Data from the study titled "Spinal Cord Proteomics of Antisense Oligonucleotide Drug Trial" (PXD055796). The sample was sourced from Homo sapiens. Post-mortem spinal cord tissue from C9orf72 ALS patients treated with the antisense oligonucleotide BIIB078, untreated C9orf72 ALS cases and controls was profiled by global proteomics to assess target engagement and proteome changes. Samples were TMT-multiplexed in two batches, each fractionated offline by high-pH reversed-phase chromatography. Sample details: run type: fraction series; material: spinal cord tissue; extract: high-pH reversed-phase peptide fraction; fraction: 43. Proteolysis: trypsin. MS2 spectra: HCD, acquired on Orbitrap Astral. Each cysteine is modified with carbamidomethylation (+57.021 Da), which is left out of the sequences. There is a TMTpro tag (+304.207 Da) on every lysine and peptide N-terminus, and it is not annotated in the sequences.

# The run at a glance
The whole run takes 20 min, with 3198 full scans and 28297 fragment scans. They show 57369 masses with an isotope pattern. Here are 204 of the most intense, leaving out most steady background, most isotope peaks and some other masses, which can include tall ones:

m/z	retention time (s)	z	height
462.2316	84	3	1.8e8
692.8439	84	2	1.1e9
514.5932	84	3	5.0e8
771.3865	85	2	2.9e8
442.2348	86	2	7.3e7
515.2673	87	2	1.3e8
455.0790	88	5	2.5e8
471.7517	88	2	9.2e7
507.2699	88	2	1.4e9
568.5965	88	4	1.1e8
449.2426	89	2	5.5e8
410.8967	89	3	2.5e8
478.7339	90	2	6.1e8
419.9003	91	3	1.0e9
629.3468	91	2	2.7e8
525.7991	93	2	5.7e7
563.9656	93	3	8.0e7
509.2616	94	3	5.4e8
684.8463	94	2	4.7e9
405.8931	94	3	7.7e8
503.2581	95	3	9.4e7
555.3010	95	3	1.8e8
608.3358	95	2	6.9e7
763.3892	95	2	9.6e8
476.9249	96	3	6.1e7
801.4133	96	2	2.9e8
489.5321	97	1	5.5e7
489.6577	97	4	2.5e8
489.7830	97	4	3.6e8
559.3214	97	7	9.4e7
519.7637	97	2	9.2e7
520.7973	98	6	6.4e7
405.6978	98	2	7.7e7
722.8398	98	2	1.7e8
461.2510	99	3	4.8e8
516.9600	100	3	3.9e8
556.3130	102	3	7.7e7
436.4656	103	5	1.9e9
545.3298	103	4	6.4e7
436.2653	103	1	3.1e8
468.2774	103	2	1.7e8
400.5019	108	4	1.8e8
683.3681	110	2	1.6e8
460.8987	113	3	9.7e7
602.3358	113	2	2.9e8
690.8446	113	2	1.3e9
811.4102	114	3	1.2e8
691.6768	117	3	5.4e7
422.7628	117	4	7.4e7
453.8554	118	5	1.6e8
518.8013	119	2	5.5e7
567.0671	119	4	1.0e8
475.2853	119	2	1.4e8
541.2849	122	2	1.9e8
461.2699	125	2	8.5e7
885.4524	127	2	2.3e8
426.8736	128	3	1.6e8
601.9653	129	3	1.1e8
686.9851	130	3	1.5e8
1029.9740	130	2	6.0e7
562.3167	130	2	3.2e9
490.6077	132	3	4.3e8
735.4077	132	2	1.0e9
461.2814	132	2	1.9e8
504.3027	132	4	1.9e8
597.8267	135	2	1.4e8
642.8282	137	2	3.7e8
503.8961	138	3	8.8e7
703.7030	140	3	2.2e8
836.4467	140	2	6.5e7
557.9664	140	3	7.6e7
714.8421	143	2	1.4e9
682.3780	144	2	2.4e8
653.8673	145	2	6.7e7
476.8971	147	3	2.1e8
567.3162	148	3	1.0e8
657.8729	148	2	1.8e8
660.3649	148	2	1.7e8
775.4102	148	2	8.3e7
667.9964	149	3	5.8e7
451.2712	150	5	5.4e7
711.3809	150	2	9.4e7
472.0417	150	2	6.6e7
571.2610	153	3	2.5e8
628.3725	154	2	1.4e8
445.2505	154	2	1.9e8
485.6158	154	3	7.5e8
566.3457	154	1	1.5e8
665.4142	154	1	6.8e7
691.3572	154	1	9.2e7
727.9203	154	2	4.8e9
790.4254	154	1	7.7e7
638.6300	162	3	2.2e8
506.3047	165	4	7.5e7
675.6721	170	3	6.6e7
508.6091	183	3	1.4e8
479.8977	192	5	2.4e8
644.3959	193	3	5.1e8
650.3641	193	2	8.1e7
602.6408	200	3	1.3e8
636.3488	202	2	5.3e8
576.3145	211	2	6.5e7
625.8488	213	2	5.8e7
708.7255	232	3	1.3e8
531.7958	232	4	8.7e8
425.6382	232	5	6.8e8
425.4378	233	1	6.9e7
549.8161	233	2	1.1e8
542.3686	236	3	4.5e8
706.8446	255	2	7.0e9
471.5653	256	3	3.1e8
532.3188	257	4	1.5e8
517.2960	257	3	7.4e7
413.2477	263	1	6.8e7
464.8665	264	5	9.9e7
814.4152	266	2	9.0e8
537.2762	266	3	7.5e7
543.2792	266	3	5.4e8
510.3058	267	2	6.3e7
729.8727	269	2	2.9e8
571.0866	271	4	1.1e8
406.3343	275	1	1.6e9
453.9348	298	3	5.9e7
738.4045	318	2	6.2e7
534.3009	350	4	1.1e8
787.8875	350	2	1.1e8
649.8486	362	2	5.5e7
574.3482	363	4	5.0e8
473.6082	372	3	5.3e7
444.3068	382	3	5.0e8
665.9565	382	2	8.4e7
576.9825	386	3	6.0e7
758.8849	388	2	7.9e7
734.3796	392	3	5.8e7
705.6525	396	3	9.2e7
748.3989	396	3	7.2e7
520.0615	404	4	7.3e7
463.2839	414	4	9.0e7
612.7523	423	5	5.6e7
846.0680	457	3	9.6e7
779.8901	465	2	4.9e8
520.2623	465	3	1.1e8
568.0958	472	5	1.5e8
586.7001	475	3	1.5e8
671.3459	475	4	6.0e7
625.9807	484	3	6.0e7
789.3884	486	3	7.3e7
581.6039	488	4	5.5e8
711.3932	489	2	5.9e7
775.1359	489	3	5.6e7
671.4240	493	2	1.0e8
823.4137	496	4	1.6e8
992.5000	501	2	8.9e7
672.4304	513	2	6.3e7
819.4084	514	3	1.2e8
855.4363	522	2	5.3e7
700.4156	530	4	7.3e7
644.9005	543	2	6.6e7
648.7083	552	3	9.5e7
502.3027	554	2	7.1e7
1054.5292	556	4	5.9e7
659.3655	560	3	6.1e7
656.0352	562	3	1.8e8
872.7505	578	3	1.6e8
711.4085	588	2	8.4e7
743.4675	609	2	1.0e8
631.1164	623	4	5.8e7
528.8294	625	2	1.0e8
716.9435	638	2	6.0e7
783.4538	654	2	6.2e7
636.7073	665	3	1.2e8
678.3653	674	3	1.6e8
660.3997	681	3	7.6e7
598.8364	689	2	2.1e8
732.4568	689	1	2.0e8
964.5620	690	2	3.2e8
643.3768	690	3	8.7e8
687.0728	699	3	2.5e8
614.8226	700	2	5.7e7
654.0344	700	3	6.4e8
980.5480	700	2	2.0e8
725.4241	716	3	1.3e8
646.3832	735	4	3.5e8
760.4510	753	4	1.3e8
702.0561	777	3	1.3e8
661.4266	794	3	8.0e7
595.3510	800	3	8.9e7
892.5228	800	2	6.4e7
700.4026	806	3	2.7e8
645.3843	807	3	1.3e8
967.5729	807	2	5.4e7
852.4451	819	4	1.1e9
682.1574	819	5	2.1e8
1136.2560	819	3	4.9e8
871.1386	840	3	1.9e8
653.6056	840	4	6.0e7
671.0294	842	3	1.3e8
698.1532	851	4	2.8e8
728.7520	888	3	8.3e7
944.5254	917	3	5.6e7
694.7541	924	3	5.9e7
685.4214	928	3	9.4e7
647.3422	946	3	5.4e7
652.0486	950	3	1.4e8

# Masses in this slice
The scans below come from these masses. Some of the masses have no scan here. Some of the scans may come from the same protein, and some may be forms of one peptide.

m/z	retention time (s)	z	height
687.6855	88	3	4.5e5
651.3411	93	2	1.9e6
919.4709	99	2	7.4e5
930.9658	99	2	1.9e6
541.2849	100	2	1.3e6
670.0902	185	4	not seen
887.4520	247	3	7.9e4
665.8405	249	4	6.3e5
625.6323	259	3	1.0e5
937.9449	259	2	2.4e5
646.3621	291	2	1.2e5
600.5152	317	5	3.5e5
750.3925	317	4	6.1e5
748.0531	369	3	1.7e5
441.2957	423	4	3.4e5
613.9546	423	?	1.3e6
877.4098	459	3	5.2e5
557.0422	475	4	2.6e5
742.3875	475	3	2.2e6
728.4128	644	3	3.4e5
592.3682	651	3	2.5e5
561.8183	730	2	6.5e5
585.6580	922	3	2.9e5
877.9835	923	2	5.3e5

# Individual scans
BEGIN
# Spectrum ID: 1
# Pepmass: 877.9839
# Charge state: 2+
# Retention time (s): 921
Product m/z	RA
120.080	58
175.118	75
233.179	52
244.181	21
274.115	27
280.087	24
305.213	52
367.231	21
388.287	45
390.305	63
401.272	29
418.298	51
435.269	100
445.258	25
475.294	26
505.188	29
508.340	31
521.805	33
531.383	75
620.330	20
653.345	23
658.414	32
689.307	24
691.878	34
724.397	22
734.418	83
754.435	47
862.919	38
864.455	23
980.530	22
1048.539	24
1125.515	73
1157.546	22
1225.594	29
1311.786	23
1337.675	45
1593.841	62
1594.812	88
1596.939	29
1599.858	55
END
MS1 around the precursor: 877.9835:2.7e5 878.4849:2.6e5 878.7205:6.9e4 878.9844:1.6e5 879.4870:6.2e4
Peak identities:
120.080 F immonium
175.118 y1
305.213 intact tag
390.305 a1
418.298 b1
435.269 y3
505.188 int ACCL
531.383 b2
734.418 y6
1125.515 y9
1337.675 y11
Sequences that fit:
* LLVACCLADIFR - 99%
Protein: Sister chromatid cohesion protein PDS5 homolog A (PDS5A, Q29RF7) (or a close relative)

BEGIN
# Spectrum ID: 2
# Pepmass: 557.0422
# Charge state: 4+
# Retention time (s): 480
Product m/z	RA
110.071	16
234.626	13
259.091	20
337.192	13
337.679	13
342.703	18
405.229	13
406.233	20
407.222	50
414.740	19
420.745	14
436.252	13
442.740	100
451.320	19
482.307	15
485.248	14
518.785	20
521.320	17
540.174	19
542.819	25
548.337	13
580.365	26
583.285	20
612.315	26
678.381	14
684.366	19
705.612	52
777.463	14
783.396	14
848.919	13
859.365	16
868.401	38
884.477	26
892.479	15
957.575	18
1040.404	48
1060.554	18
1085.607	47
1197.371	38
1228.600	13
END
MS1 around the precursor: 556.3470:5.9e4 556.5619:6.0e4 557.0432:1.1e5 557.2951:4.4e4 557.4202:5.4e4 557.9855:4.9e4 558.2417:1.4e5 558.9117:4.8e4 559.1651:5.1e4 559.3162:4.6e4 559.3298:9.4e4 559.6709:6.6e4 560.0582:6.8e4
Peak identities:
436.252 b1
451.320 y1
518.785 y6(2+)
580.365 y2
678.381 b3
777.463 b4
892.479 b5
Sequences that fit:
* MIEVDPEAPTEEEK - 90%
Protein: Inositol-trisphosphate 3-kinase B (ITPKB, P27987)

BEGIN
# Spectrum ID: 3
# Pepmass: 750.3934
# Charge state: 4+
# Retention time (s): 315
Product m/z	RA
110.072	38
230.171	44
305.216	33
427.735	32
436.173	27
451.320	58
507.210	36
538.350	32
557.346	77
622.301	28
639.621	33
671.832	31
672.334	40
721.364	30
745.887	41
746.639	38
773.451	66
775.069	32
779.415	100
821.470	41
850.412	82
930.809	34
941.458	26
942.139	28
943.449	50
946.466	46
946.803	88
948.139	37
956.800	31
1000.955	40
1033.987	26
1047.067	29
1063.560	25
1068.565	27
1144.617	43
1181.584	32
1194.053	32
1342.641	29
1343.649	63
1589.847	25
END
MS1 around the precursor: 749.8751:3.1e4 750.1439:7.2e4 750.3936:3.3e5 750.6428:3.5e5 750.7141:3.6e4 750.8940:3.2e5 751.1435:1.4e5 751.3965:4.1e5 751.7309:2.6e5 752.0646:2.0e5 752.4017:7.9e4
Peak identities:
305.216 intact tag
451.320 y1
557.346 y4(2+)
622.301 b7(2+)
671.832 b8(2+)
672.334 b8(2+)+i
721.364 b9(2+)
745.887 precursor-H2O(4+)
779.415 y8(2+)
850.412 b11(2+)
943.449 b13(2+)
1000.955 b14(2+)
1342.641 b8
Sequences that fit:
* YREEEMTVVEEADDDKK - 90%
Protein: Beta-catenin-like protein 1 (CTNNBL1, Q8WYA6)

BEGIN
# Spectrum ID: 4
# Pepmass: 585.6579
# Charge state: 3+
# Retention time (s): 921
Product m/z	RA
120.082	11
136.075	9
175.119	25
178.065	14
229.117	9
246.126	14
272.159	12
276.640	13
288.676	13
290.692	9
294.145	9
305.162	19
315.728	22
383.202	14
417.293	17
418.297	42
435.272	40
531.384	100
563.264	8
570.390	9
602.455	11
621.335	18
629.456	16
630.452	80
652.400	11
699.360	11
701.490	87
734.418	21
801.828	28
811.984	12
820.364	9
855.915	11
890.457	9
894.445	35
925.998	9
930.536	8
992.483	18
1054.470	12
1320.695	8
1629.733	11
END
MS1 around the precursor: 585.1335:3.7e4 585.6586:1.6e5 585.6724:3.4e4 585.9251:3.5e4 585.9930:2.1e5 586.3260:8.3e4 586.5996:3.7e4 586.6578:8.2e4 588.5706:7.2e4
The same neutral mass as scan 1, at another charge and at about the same time. Shared peaks include that scan's b1, b2, y1, y3 and y6.
Peak identities:
120.082 F immonium
175.119 y1
229.117 int DI
305.162 y2-NH3
418.297 b1
435.272 y3
531.384 b2
563.264 y9(2+)
602.455 a3
621.335 y5
630.452 b3
701.490 b4
734.418 y6
894.445 y7
1054.470 y8
1320.695 b9
Sequences that fit:
* LLVACCLADIFR - 99%
Protein: Sister chromatid cohesion protein PDS5 homolog A (PDS5A, Q29RF7) (or a close relative)

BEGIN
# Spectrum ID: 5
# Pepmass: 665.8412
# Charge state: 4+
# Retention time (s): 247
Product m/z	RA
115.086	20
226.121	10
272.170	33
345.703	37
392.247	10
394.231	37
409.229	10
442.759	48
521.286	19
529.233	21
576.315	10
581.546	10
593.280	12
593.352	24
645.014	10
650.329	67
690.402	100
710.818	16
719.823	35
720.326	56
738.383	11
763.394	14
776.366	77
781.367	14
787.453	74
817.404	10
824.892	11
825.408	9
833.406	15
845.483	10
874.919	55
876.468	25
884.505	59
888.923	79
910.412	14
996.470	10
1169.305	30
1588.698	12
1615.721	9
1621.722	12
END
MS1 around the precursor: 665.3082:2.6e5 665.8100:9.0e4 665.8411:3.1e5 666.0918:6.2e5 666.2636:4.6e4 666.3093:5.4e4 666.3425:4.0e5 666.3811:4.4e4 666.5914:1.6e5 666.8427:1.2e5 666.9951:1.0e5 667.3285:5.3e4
Peak identities:
272.170 y2
345.703 y6(2+)
392.247 b1
394.231 y7(2+)
409.229 y3
442.759 y8(2+)
521.286 b2
529.233 int EENR
593.352 y5
650.329 b3
690.402 y6
710.818 b9-H2O(2+)
719.823 b9(2+)
720.326 b9(2+)+i
776.366 b10(2+)
781.367 b4
787.453 y7
824.892 b11(2+)
884.505 y8
888.923 b12(2+)
910.412 b5
Sequences that fit:
* SEEMEEENRIPQPPPIAHPR - 99%
Protein: RILP-like protein 1 (RILPL1, Q5EBL4)

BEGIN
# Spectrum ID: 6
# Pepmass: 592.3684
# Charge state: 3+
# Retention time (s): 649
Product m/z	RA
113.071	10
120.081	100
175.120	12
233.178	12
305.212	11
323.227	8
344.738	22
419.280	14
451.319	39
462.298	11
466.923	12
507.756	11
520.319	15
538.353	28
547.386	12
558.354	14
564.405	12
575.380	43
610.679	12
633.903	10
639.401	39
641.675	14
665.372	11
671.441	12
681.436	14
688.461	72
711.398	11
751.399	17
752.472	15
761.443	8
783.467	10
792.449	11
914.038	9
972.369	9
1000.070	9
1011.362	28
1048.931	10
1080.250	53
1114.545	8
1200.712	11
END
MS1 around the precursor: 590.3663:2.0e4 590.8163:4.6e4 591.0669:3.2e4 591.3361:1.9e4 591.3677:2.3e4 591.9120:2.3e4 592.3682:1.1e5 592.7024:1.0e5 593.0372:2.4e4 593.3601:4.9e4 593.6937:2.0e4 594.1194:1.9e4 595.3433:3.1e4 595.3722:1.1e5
Peak identities:
120.081 F immonium
305.212 intact tag
344.738 b3(2+)
451.319 y1
462.298 b1
538.353 y2
547.386 a2
558.354 b2-NH3
575.380 b2
639.401 y3
671.441 b3-NH3
688.461 b3
752.472 y4
1200.712 y8
Sequences that fit:
* R(cit)LIFSTITSK - 90%
Protein: 26S proteasome regulatory subunit 6B (PSMC4, P43686)

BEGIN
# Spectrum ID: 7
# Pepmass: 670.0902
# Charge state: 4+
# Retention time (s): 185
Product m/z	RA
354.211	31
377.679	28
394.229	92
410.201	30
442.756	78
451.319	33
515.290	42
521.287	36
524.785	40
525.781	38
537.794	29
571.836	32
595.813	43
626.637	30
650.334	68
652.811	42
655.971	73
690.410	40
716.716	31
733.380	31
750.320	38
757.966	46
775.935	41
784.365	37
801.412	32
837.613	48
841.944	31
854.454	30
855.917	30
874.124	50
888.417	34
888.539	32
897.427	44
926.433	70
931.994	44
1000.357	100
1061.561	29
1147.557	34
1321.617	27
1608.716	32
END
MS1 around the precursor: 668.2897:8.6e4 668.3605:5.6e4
Peak identities:
394.229 y7(2+)
442.756 y8(2+)
521.287 b2
650.334 b3
690.410 y6
784.365 b10(2+)
888.417 b12-NH3(2+)
931.994 y16-NH3(2+)
Sequences that fit:
* SEEM(ox)EEENRIPQPPPIAHPR selected as M+1 - 75%
Protein: RILP-like protein 1 (RILPL1, Q5EBL4), if the peptide is right

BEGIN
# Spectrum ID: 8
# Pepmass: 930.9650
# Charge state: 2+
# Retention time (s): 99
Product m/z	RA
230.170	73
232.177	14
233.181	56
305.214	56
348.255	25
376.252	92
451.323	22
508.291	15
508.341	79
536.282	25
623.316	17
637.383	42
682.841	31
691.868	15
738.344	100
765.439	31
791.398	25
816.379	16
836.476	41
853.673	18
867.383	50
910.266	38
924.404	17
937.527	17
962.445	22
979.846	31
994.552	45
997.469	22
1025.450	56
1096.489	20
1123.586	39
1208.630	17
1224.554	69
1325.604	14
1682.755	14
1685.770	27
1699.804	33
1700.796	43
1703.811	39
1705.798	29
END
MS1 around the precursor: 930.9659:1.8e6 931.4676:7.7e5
Peak identities:
305.214 intact tag
348.255 a1
376.252 b1
451.323 y1
508.291 a2
508.341 y2
536.282 b2
623.316 b3
637.383 y3
738.344 b4
765.439 y4
836.476 y5
867.383 b5
924.404 b6
937.527 y6
994.552 y7
1025.450 b7
1096.489 b8
1123.586 y8
1224.554 b9
Sequences that fit:
* ACSDEGTAQEGK - 99%
Protein: MARCKS-related protein (MARCKSL1, P49006)

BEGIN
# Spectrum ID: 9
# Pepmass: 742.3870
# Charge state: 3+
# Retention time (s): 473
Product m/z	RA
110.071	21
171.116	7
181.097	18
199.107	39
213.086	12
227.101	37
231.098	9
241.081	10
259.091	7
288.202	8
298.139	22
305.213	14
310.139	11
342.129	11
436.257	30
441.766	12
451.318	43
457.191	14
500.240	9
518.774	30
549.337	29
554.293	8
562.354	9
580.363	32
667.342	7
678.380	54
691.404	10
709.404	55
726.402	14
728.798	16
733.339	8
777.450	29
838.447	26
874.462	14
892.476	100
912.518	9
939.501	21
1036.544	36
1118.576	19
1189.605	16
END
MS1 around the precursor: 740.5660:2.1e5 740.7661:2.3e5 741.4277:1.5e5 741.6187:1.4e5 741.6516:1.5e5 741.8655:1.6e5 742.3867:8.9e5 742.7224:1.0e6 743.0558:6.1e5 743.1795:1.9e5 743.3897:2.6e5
Same neutral mass as scan 2, at another charge and at about the same time. The peaks in common include that scan's b1, b3, b4, b5, y1, y2 and y6(2+).
Peak identities:
181.097 int PT-H2O
199.107 int PT
213.086 int DP
227.101 int PE
231.098 int TE
241.081 int EE-H2O
259.091 int EE
298.139 int PEA
305.213 intact tag
342.129 int DPE
436.257 b1
451.318 y1
457.191 int PTEE
518.774 y6(2+)
549.337 b2
554.293 y7(2+)
562.354 y2-H2O
580.363 y2
667.342 y9(2+)
678.380 b3
709.404 y3
777.450 b4
838.447 y4
874.462 b5-H2O
892.476 b5
939.501 y5
1036.544 y6
1118.576 b7
1189.605 b8
Sequences that fit:
* MIEVDPEAPTEEEK - 99%
Protein: Inositol-trisphosphate 3-kinase B (ITPKB, P27987)

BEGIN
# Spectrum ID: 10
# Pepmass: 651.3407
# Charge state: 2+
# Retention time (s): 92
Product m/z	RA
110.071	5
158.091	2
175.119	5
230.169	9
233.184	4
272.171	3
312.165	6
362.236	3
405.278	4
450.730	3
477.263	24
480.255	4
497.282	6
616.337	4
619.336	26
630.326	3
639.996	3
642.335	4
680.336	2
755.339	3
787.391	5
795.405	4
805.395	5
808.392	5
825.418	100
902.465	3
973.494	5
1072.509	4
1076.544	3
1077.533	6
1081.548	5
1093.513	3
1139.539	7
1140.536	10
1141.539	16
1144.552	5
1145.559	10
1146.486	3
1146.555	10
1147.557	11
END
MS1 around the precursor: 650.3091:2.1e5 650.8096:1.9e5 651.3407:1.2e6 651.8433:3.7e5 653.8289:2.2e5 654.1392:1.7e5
Peak identities:
158.091 y1-NH3
175.119 y1
272.171 y2
312.165 y3-NH3
362.236 b1
477.263 b2
480.255 y5-NH3
497.282 y5
642.335 precursor-H2O(2+)
787.391 b6-H2O
805.395 b6
808.392 y9-NH3
825.418 y9
902.465 b7
973.494 b8
Sequences that fit:
* GDPGSSPAGPR - 99%
Protein: Calcium-binding and coiled-coil domain-containing protein 1 (CALCOCO1, Q9P1Z2)

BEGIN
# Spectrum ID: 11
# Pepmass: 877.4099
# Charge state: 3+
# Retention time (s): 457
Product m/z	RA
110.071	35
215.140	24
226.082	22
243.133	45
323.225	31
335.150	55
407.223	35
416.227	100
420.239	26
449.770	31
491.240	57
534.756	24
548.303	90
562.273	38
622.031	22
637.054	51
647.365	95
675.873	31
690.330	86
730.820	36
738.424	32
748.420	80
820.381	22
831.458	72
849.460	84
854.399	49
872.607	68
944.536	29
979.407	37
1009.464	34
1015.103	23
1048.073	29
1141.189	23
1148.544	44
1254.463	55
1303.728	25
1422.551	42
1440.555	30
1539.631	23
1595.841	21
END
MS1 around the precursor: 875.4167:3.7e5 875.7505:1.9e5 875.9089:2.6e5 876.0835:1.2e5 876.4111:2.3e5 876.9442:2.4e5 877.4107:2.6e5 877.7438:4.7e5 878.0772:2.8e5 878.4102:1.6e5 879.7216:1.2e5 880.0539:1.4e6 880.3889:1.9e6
Peak identities:
215.140 int TL
243.133 int LE
335.150 y2
420.239 b1
491.240 y4
548.303 b2
562.273 y5
647.365 b3
690.330 y7
748.420 b4
831.458 b5-H2O
849.460 b5
944.536 b6-H2O
979.407 y9
1254.463 y11
1422.551 y13-H2O
1440.555 y13
1539.631 y14
Sequences that fit:
* DQVTTLEVSVCDCEGAAGVCR - 99%
Protein: Cadherin-1 (CDH1, P12830)

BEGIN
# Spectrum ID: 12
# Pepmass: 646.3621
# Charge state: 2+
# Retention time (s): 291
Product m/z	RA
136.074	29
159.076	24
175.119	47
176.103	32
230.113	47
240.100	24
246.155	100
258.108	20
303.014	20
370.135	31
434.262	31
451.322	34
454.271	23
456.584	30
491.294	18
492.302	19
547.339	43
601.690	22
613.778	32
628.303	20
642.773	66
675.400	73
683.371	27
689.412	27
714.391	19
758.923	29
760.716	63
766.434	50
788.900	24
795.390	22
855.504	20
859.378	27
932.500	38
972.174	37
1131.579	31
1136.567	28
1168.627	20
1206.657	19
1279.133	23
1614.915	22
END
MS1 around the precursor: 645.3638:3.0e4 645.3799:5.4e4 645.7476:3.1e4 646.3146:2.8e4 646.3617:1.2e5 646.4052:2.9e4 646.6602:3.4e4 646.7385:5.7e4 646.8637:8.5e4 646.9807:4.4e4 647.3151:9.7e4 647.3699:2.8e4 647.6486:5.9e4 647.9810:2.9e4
Peak identities:
175.119 y1
246.155 y2
689.412 b4
Sequences that fit:
* ALEAELDAR - 80%
* ALELEQER - 10%
The fragments do not clearly separate these candidates.
Protein: Adenomatous polyposis coli protein 2 (APC2, O95996), if the peptide is right

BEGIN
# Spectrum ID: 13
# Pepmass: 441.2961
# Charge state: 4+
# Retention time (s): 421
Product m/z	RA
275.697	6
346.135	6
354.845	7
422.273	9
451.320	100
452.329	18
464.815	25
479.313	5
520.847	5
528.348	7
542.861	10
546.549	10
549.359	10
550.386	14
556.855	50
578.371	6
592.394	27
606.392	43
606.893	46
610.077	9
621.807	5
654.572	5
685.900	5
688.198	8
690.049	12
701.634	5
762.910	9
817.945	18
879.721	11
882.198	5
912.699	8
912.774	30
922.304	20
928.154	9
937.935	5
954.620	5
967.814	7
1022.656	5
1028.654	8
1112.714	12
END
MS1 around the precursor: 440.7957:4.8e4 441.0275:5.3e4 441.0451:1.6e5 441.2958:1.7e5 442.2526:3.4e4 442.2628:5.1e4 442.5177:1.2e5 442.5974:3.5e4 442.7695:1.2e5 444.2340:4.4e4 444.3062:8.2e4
Peak identities:
275.697 y2(2+)
422.273 b5(2+)
451.320 y1
528.348 b7(2+)
550.386 y2
556.855 b8(2+)
606.392 b9(2+)
606.893 b9(2+)+i
1112.714 b8
Sequences that fit:
* TLRPALVGVVK selected as M+1 - 98%
Protein: GrpE protein homolog 1, mitochondrial (GRPEL1, Q9HAV7)

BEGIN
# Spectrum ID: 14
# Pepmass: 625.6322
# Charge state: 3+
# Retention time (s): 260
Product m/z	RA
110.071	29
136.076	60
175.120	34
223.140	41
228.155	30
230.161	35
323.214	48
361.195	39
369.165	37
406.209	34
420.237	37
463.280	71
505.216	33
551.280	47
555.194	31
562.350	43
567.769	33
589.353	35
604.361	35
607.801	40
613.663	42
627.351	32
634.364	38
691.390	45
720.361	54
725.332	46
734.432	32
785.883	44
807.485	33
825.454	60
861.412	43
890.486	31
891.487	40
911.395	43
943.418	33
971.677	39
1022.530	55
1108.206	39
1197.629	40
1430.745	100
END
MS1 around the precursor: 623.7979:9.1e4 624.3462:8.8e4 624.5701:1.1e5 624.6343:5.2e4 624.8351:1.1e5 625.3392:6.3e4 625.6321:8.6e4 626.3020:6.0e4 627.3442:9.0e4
Peak identities:
136.076 Y immonium
175.120 y1
361.195 y2
463.280 b2
562.350 b3
691.390 b4
725.332 y5
911.395 y7
Sequences that fit:
* TGVEASDDANSYWR - 99%
Protein: Stromal cell-derived factor 2-like protein 1 (SDF2L1, Q9HCN8)

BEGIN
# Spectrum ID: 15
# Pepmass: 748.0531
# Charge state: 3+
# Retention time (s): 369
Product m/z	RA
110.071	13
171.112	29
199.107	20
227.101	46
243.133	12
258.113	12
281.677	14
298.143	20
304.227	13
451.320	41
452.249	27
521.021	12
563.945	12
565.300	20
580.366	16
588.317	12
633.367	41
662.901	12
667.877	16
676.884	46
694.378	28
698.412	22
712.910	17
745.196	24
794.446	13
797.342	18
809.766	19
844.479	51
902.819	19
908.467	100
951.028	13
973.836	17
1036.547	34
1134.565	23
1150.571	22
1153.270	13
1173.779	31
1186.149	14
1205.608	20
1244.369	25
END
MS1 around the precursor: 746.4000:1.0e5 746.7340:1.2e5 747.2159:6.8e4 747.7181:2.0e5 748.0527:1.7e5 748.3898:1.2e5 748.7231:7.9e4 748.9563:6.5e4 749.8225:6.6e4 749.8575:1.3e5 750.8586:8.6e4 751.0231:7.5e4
Peak identities:
281.677 y2-H2O(2+)
451.320 y1
452.249 b1
580.366 y2
694.378 b3
844.479 b5-CH4SO
908.467 b5
1036.547 y6
1134.565 b7
1205.608 b8
Sequences that fit:
* M(ox)IEVDPEAPTEEEK selected as M+1 - 99%
Protein: Inositol-trisphosphate 3-kinase B (ITPKB, P27987)

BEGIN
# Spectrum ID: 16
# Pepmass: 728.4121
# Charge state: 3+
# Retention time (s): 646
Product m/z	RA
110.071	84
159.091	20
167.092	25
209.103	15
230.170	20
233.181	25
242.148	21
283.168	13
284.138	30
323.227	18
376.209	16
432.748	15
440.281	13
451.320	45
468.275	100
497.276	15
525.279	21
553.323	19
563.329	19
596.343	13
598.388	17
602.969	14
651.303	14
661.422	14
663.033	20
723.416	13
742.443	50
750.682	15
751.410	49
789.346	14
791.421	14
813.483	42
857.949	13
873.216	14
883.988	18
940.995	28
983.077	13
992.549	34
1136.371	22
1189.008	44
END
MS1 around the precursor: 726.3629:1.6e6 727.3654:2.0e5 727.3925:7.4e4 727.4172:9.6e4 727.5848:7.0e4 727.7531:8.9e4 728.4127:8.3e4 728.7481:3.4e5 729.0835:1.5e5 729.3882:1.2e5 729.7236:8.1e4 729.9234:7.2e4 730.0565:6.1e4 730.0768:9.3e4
Peak identities:
110.071 H immonium
159.091 W immonium
209.103 int HA
242.148 int IQ
284.138 int PW
440.281 a1
451.320 y1
468.275 b1
525.279 int PWIQ
596.343 y9(2+)
598.388 y2
723.416 a3
742.443 y4
751.410 b3
813.483 y5
857.949 b13-H2O(2+)
992.549 b5
Sequences that fit:
* YPWIQLAGHAGSFK - 99%
Protein: Inositol-trisphosphate 3-kinase B (ITPKB, P27987)

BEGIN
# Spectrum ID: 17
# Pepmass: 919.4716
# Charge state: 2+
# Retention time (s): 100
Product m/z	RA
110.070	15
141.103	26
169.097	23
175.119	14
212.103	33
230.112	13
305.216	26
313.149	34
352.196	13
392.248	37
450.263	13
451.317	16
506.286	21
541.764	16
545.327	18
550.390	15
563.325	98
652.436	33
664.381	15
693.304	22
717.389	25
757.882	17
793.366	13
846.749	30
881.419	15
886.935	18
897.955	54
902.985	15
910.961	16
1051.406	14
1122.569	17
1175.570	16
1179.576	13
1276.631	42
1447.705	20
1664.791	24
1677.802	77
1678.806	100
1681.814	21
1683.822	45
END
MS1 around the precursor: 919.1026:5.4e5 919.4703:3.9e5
Peak identities:
175.119 y1
212.103 int GGP
305.216 intact tag
352.196 y3-NH3
392.248 b1
506.286 b3
563.325 y5
664.381 y6
717.389 b6
910.961 precursor-NH3(2+)
Sequences that fit:
* SGGGPGPSGSETPPPPR - 90%
Protein: Inositol-trisphosphate 3-kinase B (ITPKB, P27987)

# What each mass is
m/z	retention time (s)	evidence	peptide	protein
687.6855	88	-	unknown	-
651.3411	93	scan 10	GDPGSSPAGPR	CALCOCO1
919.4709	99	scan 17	SGGGPGPSGSETPPPPR	ITPKB
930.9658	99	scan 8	ACSDEGTAQEGK	MARCKSL1
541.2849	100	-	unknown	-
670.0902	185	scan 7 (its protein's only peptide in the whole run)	SEEM(ox)EEENRIPQPPPIAHPR selected as M+1 (uncertain)	RILPL1, if the peptide is right (rests on one peptide)
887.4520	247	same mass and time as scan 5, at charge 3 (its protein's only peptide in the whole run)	SEEMEEENRIPQPPPIAHPR	RILPL1 (rests on one peptide)
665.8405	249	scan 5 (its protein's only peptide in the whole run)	SEEMEEENRIPQPPPIAHPR	RILPL1 (rests on one peptide)
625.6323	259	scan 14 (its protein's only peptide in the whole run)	TGVEASDDANSYWR	SDF2L1 (rests on one peptide)
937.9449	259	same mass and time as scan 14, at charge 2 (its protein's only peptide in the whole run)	TGVEASDDANSYWR	SDF2L1 (rests on one peptide)
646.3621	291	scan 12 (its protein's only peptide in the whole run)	ALEAELDAR (uncertain)	APC2, if the peptide is right (rests on one peptide)
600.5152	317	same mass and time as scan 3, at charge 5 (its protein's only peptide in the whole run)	YREEEMTVVEEADDDKK	CTNNBL1 (rests on one peptide)
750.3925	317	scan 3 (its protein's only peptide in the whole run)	YREEEMTVVEEADDDKK	CTNNBL1 (rests on one peptide)
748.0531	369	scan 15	M(ox)IEVDPEAPTEEEK selected as M+1	ITPKB
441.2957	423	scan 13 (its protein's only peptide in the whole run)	TLRPALVGVVK selected as M+1	GRPEL1 (rests on one peptide)
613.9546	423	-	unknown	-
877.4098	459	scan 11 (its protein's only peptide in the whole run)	DQVTTLEVSVCDCEGAAGVCR	CDH1 (rests on one peptide)
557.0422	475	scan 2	MIEVDPEAPTEEEK	ITPKB
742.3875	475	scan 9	MIEVDPEAPTEEEK	ITPKB
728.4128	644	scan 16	YPWIQLAGHAGSFK	ITPKB
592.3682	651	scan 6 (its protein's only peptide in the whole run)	R(cit)LIFSTITSK	PSMC4 (rests on one peptide)
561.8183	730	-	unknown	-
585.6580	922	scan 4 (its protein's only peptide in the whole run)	LLVACCLADIFR	PDS5A (or a close relative) (rests on one peptide)
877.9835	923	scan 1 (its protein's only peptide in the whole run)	LLVACCLADIFR	PDS5A (or a close relative) (rests on one peptide)

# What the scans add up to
- Scans 2, 9, 15, 16 and 17: 3 peptides of Inositol-trisphosphate 3-kinase B (ITPKB, P27987). These scans cover residues 22-38, 668-681 and 773-786 of its 946 residues.